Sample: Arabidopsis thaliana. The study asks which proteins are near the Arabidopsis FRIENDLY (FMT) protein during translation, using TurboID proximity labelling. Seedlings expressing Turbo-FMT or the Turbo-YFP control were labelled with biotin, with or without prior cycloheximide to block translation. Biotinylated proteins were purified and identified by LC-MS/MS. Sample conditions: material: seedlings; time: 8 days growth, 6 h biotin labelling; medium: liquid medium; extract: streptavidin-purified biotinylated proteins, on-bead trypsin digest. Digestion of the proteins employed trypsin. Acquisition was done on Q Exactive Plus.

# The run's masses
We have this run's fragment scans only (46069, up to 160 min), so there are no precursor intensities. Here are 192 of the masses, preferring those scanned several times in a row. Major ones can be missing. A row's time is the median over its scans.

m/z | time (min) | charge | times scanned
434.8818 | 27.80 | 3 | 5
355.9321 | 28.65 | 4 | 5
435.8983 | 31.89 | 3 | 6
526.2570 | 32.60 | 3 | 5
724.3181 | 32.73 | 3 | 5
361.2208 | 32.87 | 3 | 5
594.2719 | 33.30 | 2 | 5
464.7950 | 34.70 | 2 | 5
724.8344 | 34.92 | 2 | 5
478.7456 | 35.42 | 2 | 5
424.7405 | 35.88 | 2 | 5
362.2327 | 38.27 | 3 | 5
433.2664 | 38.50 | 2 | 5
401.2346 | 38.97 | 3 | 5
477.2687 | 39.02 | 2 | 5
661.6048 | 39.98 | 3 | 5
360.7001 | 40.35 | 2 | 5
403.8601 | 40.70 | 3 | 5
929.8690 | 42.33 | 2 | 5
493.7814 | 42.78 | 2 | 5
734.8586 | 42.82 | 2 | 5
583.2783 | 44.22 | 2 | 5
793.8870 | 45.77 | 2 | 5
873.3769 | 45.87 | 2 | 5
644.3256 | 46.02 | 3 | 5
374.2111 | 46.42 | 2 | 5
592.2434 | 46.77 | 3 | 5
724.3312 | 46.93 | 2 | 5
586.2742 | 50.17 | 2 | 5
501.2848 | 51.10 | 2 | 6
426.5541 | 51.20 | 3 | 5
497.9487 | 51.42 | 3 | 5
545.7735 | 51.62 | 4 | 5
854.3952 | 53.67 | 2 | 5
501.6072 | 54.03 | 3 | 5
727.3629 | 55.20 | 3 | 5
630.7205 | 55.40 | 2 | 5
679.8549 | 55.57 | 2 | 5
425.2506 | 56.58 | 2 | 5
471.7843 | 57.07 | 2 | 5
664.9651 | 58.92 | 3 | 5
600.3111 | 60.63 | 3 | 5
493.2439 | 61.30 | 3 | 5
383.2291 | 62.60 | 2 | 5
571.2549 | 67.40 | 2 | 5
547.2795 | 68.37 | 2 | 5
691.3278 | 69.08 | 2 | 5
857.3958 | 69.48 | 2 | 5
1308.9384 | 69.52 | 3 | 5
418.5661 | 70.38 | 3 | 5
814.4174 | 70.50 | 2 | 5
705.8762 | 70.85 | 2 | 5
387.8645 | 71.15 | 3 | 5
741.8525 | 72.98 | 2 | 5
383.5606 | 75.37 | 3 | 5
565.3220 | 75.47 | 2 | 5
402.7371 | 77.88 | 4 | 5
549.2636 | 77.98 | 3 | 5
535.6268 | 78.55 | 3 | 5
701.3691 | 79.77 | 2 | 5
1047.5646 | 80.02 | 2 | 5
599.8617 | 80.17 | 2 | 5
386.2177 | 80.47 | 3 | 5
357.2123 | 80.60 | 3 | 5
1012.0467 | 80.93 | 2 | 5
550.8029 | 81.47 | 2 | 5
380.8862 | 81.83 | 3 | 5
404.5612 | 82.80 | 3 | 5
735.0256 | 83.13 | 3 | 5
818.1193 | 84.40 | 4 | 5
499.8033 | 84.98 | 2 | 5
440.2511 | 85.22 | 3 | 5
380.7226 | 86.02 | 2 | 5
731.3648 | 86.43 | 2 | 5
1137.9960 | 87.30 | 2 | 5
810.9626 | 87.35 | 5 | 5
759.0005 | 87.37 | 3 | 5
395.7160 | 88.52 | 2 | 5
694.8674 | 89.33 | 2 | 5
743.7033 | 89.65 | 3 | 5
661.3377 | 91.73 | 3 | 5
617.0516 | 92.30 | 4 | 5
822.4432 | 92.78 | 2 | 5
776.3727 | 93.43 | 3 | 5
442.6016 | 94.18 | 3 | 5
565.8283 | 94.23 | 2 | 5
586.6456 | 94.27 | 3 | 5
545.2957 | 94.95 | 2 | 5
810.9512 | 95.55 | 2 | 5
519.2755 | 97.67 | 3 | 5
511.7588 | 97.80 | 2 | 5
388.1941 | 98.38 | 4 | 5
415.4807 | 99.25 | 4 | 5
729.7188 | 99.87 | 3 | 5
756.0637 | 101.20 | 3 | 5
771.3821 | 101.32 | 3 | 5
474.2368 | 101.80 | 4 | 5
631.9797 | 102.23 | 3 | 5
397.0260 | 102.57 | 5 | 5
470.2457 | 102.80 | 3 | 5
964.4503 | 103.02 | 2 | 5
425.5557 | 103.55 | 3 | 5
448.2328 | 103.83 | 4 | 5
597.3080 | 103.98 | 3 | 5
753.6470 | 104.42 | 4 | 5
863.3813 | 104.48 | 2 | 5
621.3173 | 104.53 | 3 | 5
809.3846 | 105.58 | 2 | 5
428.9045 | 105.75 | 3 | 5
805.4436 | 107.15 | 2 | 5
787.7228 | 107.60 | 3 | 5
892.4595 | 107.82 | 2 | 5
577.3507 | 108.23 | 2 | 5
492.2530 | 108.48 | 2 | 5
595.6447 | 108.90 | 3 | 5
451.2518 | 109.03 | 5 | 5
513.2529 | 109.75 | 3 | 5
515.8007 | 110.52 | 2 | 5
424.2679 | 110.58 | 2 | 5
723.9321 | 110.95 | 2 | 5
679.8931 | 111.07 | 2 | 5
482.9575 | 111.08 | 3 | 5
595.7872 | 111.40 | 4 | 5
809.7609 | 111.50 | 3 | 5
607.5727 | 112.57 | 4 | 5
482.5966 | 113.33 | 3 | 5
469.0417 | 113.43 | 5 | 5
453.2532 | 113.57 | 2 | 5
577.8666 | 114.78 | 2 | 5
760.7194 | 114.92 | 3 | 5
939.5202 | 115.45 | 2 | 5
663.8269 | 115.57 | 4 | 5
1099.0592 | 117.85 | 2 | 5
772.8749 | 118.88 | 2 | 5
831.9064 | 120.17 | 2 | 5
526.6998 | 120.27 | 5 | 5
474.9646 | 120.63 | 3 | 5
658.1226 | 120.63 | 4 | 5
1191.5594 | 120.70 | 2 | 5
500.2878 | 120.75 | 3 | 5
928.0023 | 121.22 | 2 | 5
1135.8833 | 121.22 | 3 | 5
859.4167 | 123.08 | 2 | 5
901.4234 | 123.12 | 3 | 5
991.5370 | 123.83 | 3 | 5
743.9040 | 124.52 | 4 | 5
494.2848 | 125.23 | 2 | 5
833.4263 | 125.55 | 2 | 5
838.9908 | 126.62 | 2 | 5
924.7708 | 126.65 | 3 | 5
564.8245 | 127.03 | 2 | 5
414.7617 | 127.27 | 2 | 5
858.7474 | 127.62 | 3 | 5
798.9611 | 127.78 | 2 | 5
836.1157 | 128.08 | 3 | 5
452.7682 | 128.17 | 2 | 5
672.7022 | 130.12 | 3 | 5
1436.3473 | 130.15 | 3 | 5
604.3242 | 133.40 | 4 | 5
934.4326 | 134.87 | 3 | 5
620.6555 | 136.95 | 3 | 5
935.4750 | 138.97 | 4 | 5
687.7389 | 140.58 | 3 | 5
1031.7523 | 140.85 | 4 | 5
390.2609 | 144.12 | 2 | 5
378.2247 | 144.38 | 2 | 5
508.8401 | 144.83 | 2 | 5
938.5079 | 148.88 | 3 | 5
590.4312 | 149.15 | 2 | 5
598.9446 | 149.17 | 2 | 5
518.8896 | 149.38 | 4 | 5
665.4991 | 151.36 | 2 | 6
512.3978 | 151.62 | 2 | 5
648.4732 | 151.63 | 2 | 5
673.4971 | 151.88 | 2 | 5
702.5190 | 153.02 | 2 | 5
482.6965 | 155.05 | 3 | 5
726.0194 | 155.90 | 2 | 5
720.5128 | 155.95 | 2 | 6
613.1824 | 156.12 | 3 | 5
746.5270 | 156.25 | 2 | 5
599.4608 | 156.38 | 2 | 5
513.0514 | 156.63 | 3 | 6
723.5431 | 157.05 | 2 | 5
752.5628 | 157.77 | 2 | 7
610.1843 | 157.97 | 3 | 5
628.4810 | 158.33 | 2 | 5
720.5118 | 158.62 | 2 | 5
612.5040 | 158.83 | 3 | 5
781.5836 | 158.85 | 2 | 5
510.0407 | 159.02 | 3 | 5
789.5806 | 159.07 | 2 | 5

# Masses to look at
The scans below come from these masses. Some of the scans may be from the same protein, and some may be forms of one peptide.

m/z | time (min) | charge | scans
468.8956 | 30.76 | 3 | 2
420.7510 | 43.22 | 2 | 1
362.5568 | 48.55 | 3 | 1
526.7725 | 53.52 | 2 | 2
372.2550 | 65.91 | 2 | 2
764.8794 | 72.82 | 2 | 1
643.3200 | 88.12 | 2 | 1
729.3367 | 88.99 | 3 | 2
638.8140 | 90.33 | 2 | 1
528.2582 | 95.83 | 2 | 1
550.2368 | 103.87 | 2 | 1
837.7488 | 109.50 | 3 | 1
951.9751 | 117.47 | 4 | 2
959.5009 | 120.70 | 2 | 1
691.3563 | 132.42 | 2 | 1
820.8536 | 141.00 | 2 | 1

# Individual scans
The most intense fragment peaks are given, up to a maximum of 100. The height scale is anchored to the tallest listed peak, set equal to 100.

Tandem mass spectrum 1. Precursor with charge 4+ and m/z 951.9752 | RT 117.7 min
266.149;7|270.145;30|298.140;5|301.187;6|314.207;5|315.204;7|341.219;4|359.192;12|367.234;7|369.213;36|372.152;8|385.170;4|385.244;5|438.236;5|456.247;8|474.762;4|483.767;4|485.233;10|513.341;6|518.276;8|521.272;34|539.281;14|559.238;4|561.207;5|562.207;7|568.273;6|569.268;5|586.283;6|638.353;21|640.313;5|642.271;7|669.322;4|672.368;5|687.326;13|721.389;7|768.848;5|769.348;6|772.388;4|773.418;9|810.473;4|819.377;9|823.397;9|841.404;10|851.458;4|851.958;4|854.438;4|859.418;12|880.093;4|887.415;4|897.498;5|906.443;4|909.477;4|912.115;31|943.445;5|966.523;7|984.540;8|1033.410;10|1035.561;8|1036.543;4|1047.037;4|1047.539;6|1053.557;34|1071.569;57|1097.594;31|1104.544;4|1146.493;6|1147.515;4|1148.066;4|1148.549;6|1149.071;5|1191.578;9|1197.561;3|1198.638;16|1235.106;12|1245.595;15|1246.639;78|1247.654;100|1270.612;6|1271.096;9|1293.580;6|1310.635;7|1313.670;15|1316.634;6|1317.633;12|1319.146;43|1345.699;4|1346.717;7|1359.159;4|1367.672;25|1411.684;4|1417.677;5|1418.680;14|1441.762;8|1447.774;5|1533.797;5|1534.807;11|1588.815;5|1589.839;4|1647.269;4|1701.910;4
Possible peptides: {"IVTAKPAESSSPPASSSDFEDLFKDTPNLTTQQAPK": 0.99}
Source protein: ADP-ribosylation factor GTPase-activating protein AGD5 (AGD5, Q9FL69)
Annotation: 266.149 -> internal-PPA, 298.140 -> internal-PAE, 301.187 -> internal-TAK, 314.207 -> b3, 315.204 -> y3, 341.219 -> b7^2+, 367.234 -> b4-18, 385.170 -> internal-PAES, 385.244 -> b4, 483.767 -> b10-18^2+, 513.341 -> b5, 559.238 -> internal-PAESSS, 672.368 -> y6, 721.389 -> y13^2+, 773.418 -> y7, 810.473 -> b8, 851.458 -> y15^2+, 851.958 -> y15^2+ isotope, 897.498 -> b9, 912.115 -> y25^3+, 966.523 -> b10-18, 984.540 -> b10, 1047.037 -> y18^2+, 1047.539 -> y18^2+ isotope, 1053.557 -> b11-18, 1071.569 -> b11, 1097.594 -> y10, 1104.544 -> y19^2+, 1148.066 -> y20^2+, 1191.578 -> y21^2+, 1198.638 -> y11, 1235.106 -> y22^2+, 1247.654 -> b13-18, 1270.612 -> y23^2+, 1310.635 -> y24-17^2+, 1313.670 -> y12, 1319.146 -> y24^2+, 1359.159 -> y25-17^2+, 1367.672 -> y25^2+, 1441.762 -> y13, 1588.815 -> y14, 1701.910 -> y15

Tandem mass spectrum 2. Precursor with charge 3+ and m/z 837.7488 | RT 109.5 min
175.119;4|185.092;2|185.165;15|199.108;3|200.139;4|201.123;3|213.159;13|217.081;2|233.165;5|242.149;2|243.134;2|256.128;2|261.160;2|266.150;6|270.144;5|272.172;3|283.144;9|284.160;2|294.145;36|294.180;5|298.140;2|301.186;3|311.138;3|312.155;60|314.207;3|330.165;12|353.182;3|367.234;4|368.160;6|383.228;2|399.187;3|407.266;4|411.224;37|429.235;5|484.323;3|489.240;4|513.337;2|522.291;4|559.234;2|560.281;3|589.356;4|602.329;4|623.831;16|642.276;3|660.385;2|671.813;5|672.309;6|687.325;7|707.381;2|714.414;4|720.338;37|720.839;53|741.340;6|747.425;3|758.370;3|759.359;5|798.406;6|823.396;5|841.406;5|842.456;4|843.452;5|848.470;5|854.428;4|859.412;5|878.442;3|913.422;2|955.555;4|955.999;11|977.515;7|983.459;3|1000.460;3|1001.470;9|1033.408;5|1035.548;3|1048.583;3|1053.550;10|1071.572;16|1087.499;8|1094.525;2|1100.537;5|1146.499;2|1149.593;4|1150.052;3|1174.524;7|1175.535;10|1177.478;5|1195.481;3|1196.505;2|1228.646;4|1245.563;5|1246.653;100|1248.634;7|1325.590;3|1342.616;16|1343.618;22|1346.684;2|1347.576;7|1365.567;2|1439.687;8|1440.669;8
Possible peptides: {"IVTAKPAESSSPPASSSDFEDLFK as its M+1 isotope": 0.99}
Source protein: ADP-ribosylation factor GTPase-activating protein AGD5 (AGD5, Q9FL69)
Annotation: 185.165 -> a2, 213.159 -> b2, 256.128 -> internal-PAS, 266.150 -> internal-PPA, 294.180 -> y2, 298.140 -> internal-PAE, 301.186 -> internal-TAK, 314.207 -> b3, 353.182 -> internal-SPPA, 367.234 -> b4-18, 407.266 -> y3, 513.337 -> b5, 522.291 -> y4, 559.234 -> internal-PAESSS, 671.813 -> y12^2+, 672.309 -> y12^2+ isotope, 720.338 -> y13^2+, 720.839 -> y13^2+ isotope, 798.406 -> y6, 913.422 -> y7, 1000.460 -> y8, 1001.470 -> y8 isotope, 1053.550 -> b11-18, 1071.572 -> b11, 1087.499 -> y9, 1174.524 -> y10, 1175.535 -> y10 isotope, 1245.563 -> y11, 1248.634 -> b13-17, 1325.590 -> y12-17, 1342.616 -> y12, 1343.618 -> y12 isotope, 1439.687 -> y13

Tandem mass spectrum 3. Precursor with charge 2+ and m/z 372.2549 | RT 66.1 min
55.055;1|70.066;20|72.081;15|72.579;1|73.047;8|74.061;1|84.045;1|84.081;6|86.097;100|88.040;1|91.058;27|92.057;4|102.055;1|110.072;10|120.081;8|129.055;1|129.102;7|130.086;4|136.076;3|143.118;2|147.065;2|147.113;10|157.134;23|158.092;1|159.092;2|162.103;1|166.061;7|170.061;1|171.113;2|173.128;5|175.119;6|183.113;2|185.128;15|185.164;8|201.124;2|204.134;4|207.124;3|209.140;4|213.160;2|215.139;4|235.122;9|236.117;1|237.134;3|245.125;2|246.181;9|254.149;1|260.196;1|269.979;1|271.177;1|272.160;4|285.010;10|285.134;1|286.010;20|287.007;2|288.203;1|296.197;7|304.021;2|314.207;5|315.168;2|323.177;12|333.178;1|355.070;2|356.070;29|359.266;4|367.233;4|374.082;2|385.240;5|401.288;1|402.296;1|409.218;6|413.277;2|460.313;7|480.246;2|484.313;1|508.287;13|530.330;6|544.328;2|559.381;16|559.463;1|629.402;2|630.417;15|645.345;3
Possible peptides: {"LAVTLVK": 0.98}
Source protein: Clathrin heavy chain 1 (CHC1, Q0WNJ6) (or a close relative)
Annotation: 72.081 -> Imm-V, 74.061 -> Imm-T, 84.081 -> Imm-K-17, 86.097 -> Imm-L/I, 129.102 -> y1-18, 130.086 -> y1-17, 143.118 -> internal-AV-28, 147.113 -> y1, 157.134 -> a2, 171.113 -> internal-AV, 173.128 -> internal-VT-28, 183.113 -> internal-VT-18, 185.128 -> b2, 185.164 -> internal-LV-28, 201.124 -> internal-VT, 213.160 -> internal-LV, 215.139 -> internal-TL, 246.181 -> y2, 254.149 -> internal-AVT-18, 272.160 -> internal-AVT, 296.197 -> internal-VTL-18, 314.207 -> internal-VTL, 359.266 -> y3, 367.233 -> b4-18, 385.240 -> b4, 413.277 -> internal-VTLV, 460.313 -> y4, 559.381 -> y5, 630.417 -> y6

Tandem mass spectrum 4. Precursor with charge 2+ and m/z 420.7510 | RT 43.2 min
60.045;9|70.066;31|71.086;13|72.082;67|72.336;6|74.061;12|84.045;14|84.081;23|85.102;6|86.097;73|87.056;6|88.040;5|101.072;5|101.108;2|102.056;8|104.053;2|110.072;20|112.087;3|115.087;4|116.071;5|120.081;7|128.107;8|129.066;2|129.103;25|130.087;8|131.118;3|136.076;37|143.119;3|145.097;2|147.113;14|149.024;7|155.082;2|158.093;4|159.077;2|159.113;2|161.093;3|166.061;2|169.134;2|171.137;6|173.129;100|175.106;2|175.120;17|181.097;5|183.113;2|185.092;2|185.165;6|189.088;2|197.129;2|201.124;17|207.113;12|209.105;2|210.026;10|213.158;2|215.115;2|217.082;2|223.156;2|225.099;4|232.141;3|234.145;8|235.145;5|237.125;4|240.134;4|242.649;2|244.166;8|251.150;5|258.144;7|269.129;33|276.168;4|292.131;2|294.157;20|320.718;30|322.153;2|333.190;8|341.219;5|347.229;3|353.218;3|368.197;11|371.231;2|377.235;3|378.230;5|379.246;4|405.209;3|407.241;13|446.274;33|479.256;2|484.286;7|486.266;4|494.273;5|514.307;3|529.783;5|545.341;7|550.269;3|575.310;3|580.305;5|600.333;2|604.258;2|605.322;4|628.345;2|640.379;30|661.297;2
Possible peptides: {"SLGVHISK": 0.99}
Source protein: ADP-ribosylation factor GTPase-activating protein AGD5 (AGD5, Q9FL69) (or a close relative)
Annotation: 60.045 -> a1, 72.082 -> Imm-V, 84.081 -> Imm-K-17, 86.097 -> Imm-L/I, 101.108 -> Imm-K, 110.072 -> Imm-H, 129.103 -> y1-18, 130.087 -> y1-17, 147.113 -> y1, 173.129 -> a2, 183.113 -> b2-18, 201.124 -> b2, 234.145 -> y2, 240.134 -> b3-18, 242.649 -> y4^2+, 258.144 -> b3, 294.157 -> internal-GVH, 347.229 -> y3, 377.235 -> y7^2+, 407.241 -> internal-LGVH, 484.286 -> y4, 494.273 -> b5, 640.379 -> y6

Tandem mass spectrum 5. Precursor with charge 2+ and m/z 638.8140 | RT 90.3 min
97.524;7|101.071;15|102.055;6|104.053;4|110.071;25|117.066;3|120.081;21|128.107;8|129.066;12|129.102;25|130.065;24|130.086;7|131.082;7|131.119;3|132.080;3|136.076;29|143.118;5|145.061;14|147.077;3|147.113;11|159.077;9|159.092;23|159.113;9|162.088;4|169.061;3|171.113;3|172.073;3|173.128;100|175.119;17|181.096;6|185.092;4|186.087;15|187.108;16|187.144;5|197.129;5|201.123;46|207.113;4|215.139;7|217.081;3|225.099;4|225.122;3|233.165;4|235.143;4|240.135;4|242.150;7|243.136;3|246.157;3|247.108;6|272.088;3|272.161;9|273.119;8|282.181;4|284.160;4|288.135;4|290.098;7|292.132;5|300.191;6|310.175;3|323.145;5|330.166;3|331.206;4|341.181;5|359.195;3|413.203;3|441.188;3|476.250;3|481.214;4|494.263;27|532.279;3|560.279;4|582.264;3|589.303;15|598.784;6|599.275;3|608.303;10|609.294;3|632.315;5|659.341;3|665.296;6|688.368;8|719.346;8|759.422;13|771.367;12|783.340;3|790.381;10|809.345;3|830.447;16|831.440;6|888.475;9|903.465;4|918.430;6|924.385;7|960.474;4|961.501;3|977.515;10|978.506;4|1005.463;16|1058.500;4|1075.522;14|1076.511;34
Possible peptides: {"SIASFYNPSYK": 0.99}
Source protein: 1-aminocyclopropane-1-carboxylate oxidase 5 (At1g77330, Q0WPW4)
Annotation: 120.081 -> Imm-F, 129.102 -> y1-18, 130.086 -> y1-17, 136.076 -> Imm-Y, 147.113 -> y1, 173.128 -> a2, 201.123 -> b2, 272.161 -> b3, 310.175 -> y2, 341.181 -> b4-18, 359.195 -> b4, 476.250 -> y4-18, 494.263 -> y4, 608.303 -> y5, 771.367 -> y6, 918.430 -> y7, 1005.463 -> y8, 1058.500 -> y9-18, 1076.511 -> y9
Likely co-fragmented peptide: SVLFAAVGTAGQR (2+), giving 175.119 -> y1, 187.108 -> b2, 300.191 -> b3, 589.303 -> y6, 830.447 -> y9, 977.515 -> y10

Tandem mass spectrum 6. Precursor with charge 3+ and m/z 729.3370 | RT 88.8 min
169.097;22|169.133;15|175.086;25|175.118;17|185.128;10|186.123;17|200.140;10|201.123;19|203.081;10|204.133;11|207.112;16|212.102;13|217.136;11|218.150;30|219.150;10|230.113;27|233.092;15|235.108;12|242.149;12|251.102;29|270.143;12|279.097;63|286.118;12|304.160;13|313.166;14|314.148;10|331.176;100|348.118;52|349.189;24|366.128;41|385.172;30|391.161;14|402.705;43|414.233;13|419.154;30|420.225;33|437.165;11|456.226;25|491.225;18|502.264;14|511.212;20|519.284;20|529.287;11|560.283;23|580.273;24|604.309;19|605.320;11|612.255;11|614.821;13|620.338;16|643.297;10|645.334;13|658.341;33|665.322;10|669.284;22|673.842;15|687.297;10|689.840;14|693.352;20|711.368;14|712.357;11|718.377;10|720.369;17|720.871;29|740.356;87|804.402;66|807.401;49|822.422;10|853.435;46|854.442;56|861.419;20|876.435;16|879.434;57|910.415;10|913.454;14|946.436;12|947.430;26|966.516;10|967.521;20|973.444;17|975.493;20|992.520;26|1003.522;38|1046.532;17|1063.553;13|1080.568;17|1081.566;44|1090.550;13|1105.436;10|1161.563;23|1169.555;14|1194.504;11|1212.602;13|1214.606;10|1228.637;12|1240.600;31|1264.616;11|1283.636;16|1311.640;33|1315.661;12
Possible peptides: {"SGPGYEHGHSSSPVNLFEER": 0.90}
Source protein: ADP-ribosylation factor GTPase-activating protein AGD5 (AGD5, Q9FL69)
Annotation: 175.118 -> y1, 304.160 -> y2, 502.264 -> y8^2+, 580.273 -> y4, 693.352 -> y5, 807.401 -> y6, 1003.522 -> y8, 1090.550 -> y9, 1264.616 -> y11

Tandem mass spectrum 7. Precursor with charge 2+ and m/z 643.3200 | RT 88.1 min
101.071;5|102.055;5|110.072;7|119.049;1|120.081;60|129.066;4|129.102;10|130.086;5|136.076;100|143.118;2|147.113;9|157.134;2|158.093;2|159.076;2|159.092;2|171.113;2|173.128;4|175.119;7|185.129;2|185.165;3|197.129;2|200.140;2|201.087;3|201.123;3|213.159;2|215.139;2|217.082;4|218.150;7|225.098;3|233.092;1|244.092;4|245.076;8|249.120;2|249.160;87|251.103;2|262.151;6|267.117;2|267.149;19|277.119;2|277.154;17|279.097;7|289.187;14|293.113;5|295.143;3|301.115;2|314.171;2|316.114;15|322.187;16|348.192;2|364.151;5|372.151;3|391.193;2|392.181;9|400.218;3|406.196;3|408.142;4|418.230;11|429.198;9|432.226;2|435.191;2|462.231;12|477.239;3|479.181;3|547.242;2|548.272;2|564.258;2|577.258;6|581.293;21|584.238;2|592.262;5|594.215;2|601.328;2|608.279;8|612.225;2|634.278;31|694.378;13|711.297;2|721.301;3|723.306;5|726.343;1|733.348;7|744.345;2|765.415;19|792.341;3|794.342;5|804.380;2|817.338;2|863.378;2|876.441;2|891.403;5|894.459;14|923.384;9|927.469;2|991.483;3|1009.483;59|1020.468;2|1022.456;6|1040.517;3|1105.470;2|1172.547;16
Possible peptides: {"LYDEALYEAAK": 0.99}
Source protein: Clathrin heavy chain 1 (CHC1, Q0WNJ6) (or a close relative)
Annotation: 102.055 -> Imm-E, 129.102 -> y1-18, 130.086 -> y1-17, 136.076 -> Imm-Y, 147.113 -> y1, 157.134 -> internal-AL-28, 185.129 -> internal-AL, 200.140 -> y2-18, 201.087 -> internal-EA, 201.123 -> y2-17, 217.082 -> internal-DE-28, 218.150 -> y2, 245.076 -> internal-DE, 249.160 -> a2, 251.103 -> internal-YD-28, 277.154 -> b2, 279.097 -> internal-YD, 289.187 -> y3, 293.113 -> internal-YE, 314.171 -> internal-EAL, 316.114 -> internal-DEA, 348.192 -> internal-ALY, 364.151 -> internal-YEA, 392.181 -> b3, 400.218 -> y4-18, 406.196 -> internal-LYE, 408.142 -> internal-YDE, 418.230 -> y4, 429.198 -> internal-DEAL, 435.191 -> internal-YEAA, 479.181 -> internal-YDEA, 581.293 -> y5, 592.262 -> b5, 694.378 -> y6, 765.415 -> y7, 876.441 -> y8-18, 894.459 -> y8, 1009.483 -> y9, 1172.547 -> y10

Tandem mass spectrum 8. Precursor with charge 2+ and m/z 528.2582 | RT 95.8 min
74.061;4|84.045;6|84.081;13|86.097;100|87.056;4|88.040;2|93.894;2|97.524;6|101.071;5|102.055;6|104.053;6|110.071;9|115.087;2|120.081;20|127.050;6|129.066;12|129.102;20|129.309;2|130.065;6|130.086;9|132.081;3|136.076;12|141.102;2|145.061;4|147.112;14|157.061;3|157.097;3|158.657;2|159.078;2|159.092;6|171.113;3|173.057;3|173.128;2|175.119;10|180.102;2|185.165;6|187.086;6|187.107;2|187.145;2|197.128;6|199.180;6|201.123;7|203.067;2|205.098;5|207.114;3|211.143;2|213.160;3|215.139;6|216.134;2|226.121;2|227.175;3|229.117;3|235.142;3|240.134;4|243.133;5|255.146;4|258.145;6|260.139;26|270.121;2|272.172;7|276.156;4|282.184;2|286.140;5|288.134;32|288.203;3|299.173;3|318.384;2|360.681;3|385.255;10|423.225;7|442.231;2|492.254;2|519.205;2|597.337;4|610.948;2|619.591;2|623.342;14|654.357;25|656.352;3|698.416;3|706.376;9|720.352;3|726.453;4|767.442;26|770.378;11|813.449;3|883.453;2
Possible peptides: {"GDIM[+15.9949]SLFEK": 0.99}
Source protein: ADP-ribosylation factor GTPase-activating protein AGD5 (AGD5, Q9FL69)
Annotation: 84.045 -> Imm-E-18, 84.081 -> Imm-K-17, 86.097 -> Imm-L/I, 88.040 -> Imm-D, 102.055 -> Imm-E, 104.053 -> Imm-M, 120.081 -> Imm-F, 129.102 -> y1-18, 130.086 -> y1-17, 145.061 -> a2, 147.112 -> y1, 173.057 -> b2, 258.145 -> a3, 276.156 -> y2, 286.140 -> b3, 423.225 -> y3, 442.231 -> y7^2+, 623.342 -> y5, 706.376 -> y6-64, 770.378 -> y6, 883.453 -> y7

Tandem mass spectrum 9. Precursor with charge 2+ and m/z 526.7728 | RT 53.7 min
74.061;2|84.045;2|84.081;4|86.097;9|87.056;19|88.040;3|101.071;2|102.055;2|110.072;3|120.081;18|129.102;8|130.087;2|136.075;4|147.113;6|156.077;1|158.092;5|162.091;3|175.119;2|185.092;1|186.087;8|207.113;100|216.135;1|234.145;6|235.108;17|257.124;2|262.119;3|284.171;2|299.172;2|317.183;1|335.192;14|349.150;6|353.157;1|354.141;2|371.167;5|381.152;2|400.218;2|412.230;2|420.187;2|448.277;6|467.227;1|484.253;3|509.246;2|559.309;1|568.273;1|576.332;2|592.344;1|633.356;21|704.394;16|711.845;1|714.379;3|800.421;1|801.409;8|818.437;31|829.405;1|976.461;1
Possible peptides: {"SFNAGQITSK": 0.99}
Source protein: Clathrin heavy chain 1 (CHC1, Q0WNJ6) (or a close relative)
Annotation: 74.061 -> Imm-T, 84.045 -> Imm-Q-17, 84.081 -> Imm-K-17, 86.097 -> Imm-L/I, 87.056 -> Imm-N, 101.071 -> Imm-Q, 120.081 -> Imm-F, 129.102 -> y1-18, 130.087 -> y1-17, 147.113 -> y1, 158.092 -> internal-NA-28, 186.087 -> internal-NA, 207.113 -> a2, 216.135 -> y2-18, 234.145 -> y2, 235.108 -> b2, 257.124 -> internal-AGQ, 262.119 -> internal-FN, 299.172 -> internal-GQI, 317.183 -> y6^2+, 335.192 -> y3, 349.150 -> b3, 371.167 -> internal-NAGQ, 400.218 -> internal-GQIT, 420.187 -> b4, 448.277 -> y4, 559.309 -> y5-17, 576.332 -> y5, 633.356 -> y6, 704.394 -> y7, 800.421 -> y8-18, 801.409 -> y8-17, 818.437 -> y8

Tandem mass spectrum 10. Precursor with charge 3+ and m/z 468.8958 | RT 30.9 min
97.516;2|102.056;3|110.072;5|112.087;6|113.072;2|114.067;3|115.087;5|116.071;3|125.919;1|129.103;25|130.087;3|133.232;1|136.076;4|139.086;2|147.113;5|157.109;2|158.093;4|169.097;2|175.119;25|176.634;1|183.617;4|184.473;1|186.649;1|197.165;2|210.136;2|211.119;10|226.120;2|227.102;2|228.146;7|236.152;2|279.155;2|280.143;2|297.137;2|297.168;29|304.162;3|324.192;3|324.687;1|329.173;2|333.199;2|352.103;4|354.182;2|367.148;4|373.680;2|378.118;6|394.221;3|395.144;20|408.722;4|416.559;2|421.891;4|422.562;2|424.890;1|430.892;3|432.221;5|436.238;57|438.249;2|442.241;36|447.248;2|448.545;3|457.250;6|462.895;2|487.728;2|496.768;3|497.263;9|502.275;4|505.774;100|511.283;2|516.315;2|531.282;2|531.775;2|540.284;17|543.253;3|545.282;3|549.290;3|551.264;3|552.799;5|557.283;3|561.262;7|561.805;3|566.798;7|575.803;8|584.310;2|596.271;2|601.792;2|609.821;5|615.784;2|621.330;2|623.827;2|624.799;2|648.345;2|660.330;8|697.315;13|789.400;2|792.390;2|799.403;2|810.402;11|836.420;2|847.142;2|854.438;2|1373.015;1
Possible peptides: {"ARS[+79.9663]PPRVEQER": 0.99}
Source protein: ADP-ribosylation factor GTPase-activating protein AGD5 (AGD5, Q9FL69)
Annotation: 102.056 -> Imm-E, 112.087 -> Imm-R-17, 157.109 -> y1-18, 158.093 -> y1-17, 175.119 -> y1, 210.136 -> b2-18, 211.119 -> b2-17, 228.146 -> b2, 297.168 -> b3-98, 304.162 -> y2, 324.192 -> b6-98^2+, 367.148 -> a3, 378.118 -> b3-17, 394.221 -> b4-98, 395.144 -> b3, 408.722 -> y6^2+, 432.221 -> y3, 436.238 -> precursor-98^3+, 438.249 -> b8-98^2+, 457.250 -> y7^2+, 462.895 -> precursor-18^3+, 496.768 -> y8-18^2+, 497.263 -> y8-17^2+, 502.275 -> b9-98^2+, 505.774 -> y8^2+, 540.284 -> y9-98^2+, 543.253 -> y4-18, 551.264 -> b9^2+, 561.262 -> y4, 566.798 -> b10-98^2+, 615.784 -> b10^2+, 660.330 -> y5, 799.403 -> y6-17

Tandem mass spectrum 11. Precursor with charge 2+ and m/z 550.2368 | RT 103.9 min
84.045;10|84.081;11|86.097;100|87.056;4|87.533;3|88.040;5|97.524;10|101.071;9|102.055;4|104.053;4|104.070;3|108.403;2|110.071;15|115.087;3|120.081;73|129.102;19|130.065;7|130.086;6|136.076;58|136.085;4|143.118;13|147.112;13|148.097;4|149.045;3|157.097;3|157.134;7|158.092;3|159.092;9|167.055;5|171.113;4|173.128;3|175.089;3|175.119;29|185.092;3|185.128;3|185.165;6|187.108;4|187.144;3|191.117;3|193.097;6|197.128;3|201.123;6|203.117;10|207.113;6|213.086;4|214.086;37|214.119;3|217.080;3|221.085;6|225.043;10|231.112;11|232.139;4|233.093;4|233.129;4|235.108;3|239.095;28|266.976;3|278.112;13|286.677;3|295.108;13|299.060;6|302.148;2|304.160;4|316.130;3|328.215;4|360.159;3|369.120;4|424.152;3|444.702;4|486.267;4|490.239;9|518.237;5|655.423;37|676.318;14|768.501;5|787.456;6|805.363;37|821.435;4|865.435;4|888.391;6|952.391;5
Possible peptides: {"FM[+15.9949]EWWER": 0.99}
Source protein: Succinate dehydrogenase subunit 6, mitochondrial (SDH6, Q941A6)
Annotation: 84.045 -> Imm-E-18, 102.055 -> Imm-E, 104.053 -> Imm-M, 120.081 -> Imm-F, 158.092 -> y1-17, 159.092 -> Imm-W, 175.119 -> y1, 231.112 -> b2-64, 295.108 -> b2, 304.160 -> y2, 424.152 -> b3, 490.239 -> y3, 518.237 -> precursor-64^2+, 676.318 -> y4, 805.363 -> y5, 888.391 -> y6-64, 952.391 -> y6

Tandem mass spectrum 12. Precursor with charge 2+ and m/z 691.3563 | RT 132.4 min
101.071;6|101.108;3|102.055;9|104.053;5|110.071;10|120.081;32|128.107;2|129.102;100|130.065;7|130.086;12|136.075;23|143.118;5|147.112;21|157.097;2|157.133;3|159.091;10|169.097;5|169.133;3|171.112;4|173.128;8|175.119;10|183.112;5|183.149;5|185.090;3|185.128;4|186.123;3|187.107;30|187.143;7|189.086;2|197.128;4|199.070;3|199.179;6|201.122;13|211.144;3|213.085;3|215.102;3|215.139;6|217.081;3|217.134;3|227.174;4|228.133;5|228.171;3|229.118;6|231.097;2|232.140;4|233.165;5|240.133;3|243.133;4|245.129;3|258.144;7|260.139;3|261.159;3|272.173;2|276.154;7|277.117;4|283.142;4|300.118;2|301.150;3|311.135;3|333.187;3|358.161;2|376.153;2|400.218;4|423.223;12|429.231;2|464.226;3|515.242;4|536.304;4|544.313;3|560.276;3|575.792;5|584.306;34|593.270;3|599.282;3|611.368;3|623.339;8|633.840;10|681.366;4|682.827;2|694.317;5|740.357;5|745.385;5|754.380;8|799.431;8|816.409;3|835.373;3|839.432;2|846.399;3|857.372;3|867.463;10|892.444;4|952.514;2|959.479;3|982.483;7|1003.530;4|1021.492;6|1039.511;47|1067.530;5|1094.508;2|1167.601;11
Against scan 8, the neutral mass is about 326.20 Da heavier. Shared peaks include scan 8's y1, y2, y3 and y5.
Possible peptides: {"DVKGDIMSLFEK": 0.99}
Source protein: ADP-ribosylation factor GTPase-activating protein AGD5 (AGD5, Q9FL69)
Annotation: 101.108 -> Imm-K, 102.055 -> Imm-E, 104.053 -> Imm-M, 120.081 -> Imm-F, 129.102 -> y1-18, 130.086 -> y1-17, 147.112 -> y1, 173.128 -> internal-SL-28, 183.112 -> internal-SL-18, 186.123 -> internal-KG, 187.107 -> a2, 201.122 -> internal-SL, 215.102 -> b2, 228.171 -> internal-VK, 229.118 -> internal-DI, 233.165 -> internal-LF-28, 258.144 -> y2-18, 261.159 -> internal-LF, 276.154 -> y2, 277.117 -> internal-FE, 301.150 -> internal-KGD, 400.218 -> b4, 423.223 -> y3, 515.242 -> b5, 536.304 -> y4, 575.792 -> y10-17^2+, 584.306 -> y10^2+, 623.339 -> y5, 633.840 -> y11^2+, 754.380 -> y6, 846.399 -> b8, 867.463 -> y7, 959.479 -> b9, 982.483 -> y8, 1021.492 -> y9-18, 1039.511 -> y9, 1167.601 -> y10

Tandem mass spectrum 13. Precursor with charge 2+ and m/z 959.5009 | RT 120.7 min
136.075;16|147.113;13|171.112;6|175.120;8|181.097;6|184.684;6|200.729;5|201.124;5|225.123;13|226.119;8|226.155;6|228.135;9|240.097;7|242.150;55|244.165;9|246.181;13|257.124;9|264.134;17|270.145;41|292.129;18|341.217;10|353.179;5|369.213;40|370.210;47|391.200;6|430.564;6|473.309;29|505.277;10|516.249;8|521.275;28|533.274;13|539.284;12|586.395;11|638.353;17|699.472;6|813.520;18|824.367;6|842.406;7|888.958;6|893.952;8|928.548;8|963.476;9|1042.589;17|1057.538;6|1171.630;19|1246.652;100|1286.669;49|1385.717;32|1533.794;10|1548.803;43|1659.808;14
Possible peptides: {"LQQYVDENDNLINLVK": 0.99}
Source protein: hypothetical protein (AXX17_At1g03020, A0A178W6X7)
Annotation: 136.075 -> Imm-Y, 147.113 -> y1, 225.123 -> b2-17, 228.135 -> internal-NL, 242.150 -> b2, 246.181 -> y2, 257.124 -> internal-QQ, 264.134 -> internal-QY-28, 292.129 -> internal-QY, 341.217 -> internal-NLI, 353.179 -> b3-17, 370.210 -> b3, 391.200 -> internal-QYV, 473.309 -> y4, 505.277 -> a4, 516.249 -> b4-17, 533.274 -> b4, 586.395 -> y5, 699.472 -> y6, 813.520 -> y7, 893.952 -> y15-18^2+, 928.548 -> y8, 1042.589 -> y9, 1171.630 -> y10, 1286.669 -> y11, 1385.717 -> y12, 1548.803 -> y13, 1659.808 -> y14-17

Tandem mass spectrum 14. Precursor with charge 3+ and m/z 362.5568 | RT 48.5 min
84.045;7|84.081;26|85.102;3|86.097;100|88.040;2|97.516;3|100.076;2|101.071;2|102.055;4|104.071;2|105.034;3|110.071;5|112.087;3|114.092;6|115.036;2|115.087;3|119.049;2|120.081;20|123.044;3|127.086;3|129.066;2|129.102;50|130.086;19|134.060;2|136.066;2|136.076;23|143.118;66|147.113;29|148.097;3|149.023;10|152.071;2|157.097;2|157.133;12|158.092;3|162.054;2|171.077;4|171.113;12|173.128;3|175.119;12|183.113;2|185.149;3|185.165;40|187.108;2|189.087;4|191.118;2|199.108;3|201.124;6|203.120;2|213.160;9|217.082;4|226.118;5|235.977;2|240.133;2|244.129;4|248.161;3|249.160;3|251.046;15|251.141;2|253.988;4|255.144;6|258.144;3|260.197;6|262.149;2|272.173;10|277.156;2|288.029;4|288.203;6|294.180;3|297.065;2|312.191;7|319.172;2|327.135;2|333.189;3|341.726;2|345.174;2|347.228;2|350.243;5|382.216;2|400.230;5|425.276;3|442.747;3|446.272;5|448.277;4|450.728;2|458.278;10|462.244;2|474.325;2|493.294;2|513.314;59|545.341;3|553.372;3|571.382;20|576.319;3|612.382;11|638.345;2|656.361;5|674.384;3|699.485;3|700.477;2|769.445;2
Possible peptides: {"AVTDKPTLIK": 0.99}
Source protein: Transketolase-2, chloroplastic (TKL-2, F4IW47)
Annotation: 84.081 -> Imm-K-17, 86.097 -> Imm-L/I, 88.040 -> Imm-D, 129.102 -> y1-18, 130.086 -> y1-17, 143.118 -> a2, 147.113 -> y1, 171.113 -> b2, 258.144 -> b5^2+, 260.197 -> y2, 272.173 -> y7^3+, 294.180 -> internal-PTL-18, 312.191 -> internal-PTL, 341.726 -> y6-17^2+, 350.243 -> y6^2+, 425.276 -> internal-PTLI, 458.278 -> y8^2+, 474.325 -> y4, 553.372 -> y5-18, 571.382 -> y5

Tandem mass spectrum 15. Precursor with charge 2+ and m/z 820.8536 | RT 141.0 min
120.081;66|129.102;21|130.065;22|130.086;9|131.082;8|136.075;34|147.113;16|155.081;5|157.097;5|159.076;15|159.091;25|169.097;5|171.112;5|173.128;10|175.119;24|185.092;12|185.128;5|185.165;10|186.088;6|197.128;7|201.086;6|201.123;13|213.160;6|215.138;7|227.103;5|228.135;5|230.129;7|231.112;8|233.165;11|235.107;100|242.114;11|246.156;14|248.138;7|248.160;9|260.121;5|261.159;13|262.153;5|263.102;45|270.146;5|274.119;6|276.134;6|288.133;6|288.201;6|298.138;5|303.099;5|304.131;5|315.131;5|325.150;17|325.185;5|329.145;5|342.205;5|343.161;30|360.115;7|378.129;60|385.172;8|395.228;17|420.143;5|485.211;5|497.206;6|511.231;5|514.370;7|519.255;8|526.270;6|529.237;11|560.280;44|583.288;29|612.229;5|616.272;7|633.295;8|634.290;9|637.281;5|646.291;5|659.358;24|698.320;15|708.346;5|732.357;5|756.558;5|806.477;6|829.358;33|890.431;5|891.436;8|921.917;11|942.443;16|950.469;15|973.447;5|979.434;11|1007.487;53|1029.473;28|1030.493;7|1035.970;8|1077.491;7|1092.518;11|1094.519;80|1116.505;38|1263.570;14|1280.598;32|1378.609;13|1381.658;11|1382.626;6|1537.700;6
Possible peptides: {"DFDFSSLMDGMFTK": 0.99}
Source protein: ADP-ribosylation factor GTPase-activating protein AGD5 (AGD5, Q9FL69)
Annotation: 120.081 -> Imm-F, 129.102 -> y1-18, 130.086 -> y1-17, 147.113 -> y1, 235.107 -> a2, 248.160 -> y2, 263.102 -> b2, 360.115 -> b3-18, 378.129 -> b3, 395.228 -> y3, 497.206 -> internal-FDFS, 526.270 -> y4, 583.288 -> y5, 612.229 -> b5, 698.320 -> y6, 829.358 -> y7, 942.443 -> y8, 1029.473 -> y9, 1116.505 -> y10, 1263.570 -> y11, 1378.609 -> y12

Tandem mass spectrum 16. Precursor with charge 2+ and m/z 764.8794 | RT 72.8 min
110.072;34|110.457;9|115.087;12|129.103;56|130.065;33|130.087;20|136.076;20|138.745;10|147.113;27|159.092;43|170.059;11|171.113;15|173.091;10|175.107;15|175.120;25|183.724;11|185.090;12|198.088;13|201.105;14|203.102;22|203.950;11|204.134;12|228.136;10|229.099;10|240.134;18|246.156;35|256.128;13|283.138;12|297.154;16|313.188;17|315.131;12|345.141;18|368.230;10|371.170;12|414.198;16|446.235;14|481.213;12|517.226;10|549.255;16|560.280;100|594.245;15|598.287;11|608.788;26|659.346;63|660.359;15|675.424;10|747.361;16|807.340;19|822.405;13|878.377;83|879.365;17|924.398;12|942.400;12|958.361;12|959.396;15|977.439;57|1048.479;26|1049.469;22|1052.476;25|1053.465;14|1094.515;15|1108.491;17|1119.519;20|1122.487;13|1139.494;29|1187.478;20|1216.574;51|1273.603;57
Possible peptides: {"AAIGPAAVAEEEGSEK": 0.99}
Source protein: 1-aminocyclopropane-1-carboxylate oxidase 5 (At1g77330, Q0WPW4)
Annotation: 115.087 -> a2, 129.103 -> y1-18, 130.087 -> y1-17, 147.113 -> y1, 240.134 -> internal-PAA, 297.154 -> internal-GPAA, 313.188 -> b4, 549.255 -> y5, 608.788 -> y12^2+, 807.340 -> y7, 878.377 -> y8, 977.439 -> y9, 1048.479 -> y10, 1119.519 -> y11, 1216.574 -> y12, 1273.603 -> y13

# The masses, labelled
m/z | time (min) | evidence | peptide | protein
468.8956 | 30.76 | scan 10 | ARS[+79.9663]PPRVEQER | AGD5
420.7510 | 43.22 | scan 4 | SLGVHISK | AGD5 (or a close relative)
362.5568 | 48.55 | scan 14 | AVTDKPTLIK | TKL-2
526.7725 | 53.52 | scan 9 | SFNAGQITSK | CHC1 (or a close relative)
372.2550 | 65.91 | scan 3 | LAVTLVK | CHC1 (or a close relative)
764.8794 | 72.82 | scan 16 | AAIGPAAVAEEEGSEK | At1g77330
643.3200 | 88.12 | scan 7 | LYDEALYEAAK | CHC1 (or a close relative)
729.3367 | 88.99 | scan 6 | SGPGYEHGHSSSPVNLFEER | AGD5
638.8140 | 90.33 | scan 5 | SIASFYNPSYK | At1g77330
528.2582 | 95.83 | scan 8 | GDIM[+15.9949]SLFEK | AGD5
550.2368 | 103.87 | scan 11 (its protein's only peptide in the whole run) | FM[+15.9949]EWWER | SDH6 (rests on one peptide)
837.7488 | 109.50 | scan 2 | IVTAKPAESSSPPASSSDFEDLFK as its M+1 isotope | AGD5
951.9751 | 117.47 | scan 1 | IVTAKPAESSSPPASSSDFEDLFKDTPNLTTQQAPK | AGD5
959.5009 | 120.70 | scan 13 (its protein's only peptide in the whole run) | LQQYVDENDNLINLVK | hypothetical protein (A0A178W6X7) (rests on one peptide)
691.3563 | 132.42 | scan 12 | DVKGDIMSLFEK | AGD5
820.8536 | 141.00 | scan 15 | DFDFSSLMDGMFTK | AGD5

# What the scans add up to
- Scans 1, 2, 4, 6, 8, 10, 12 and 15: 8 peptides of ADP-ribosylation factor GTPase-activating protein AGD5 (AGD5, Q9FL69). These scans cover residues 60-67, 129-139, 146-165, 275-322 and 469-482 of its 483 residues. 1 of the peptides could also come from a close relative.
- Scans 3, 7 and 9: 3 peptides of Clathrin heavy chain 1 (CHC1, Q0WNJ6). These scans cover residues 232-241, 1219-1229 and 1241-1247 of its 1705 residues. Each could also come from a close relative.
- Scans 5 and 16: 2 peptides of 1-aminocyclopropane-1-carboxylate oxidase 5 (At1g77330, Q0WPW4). These scans cover residues 249-275 of its 307 residues.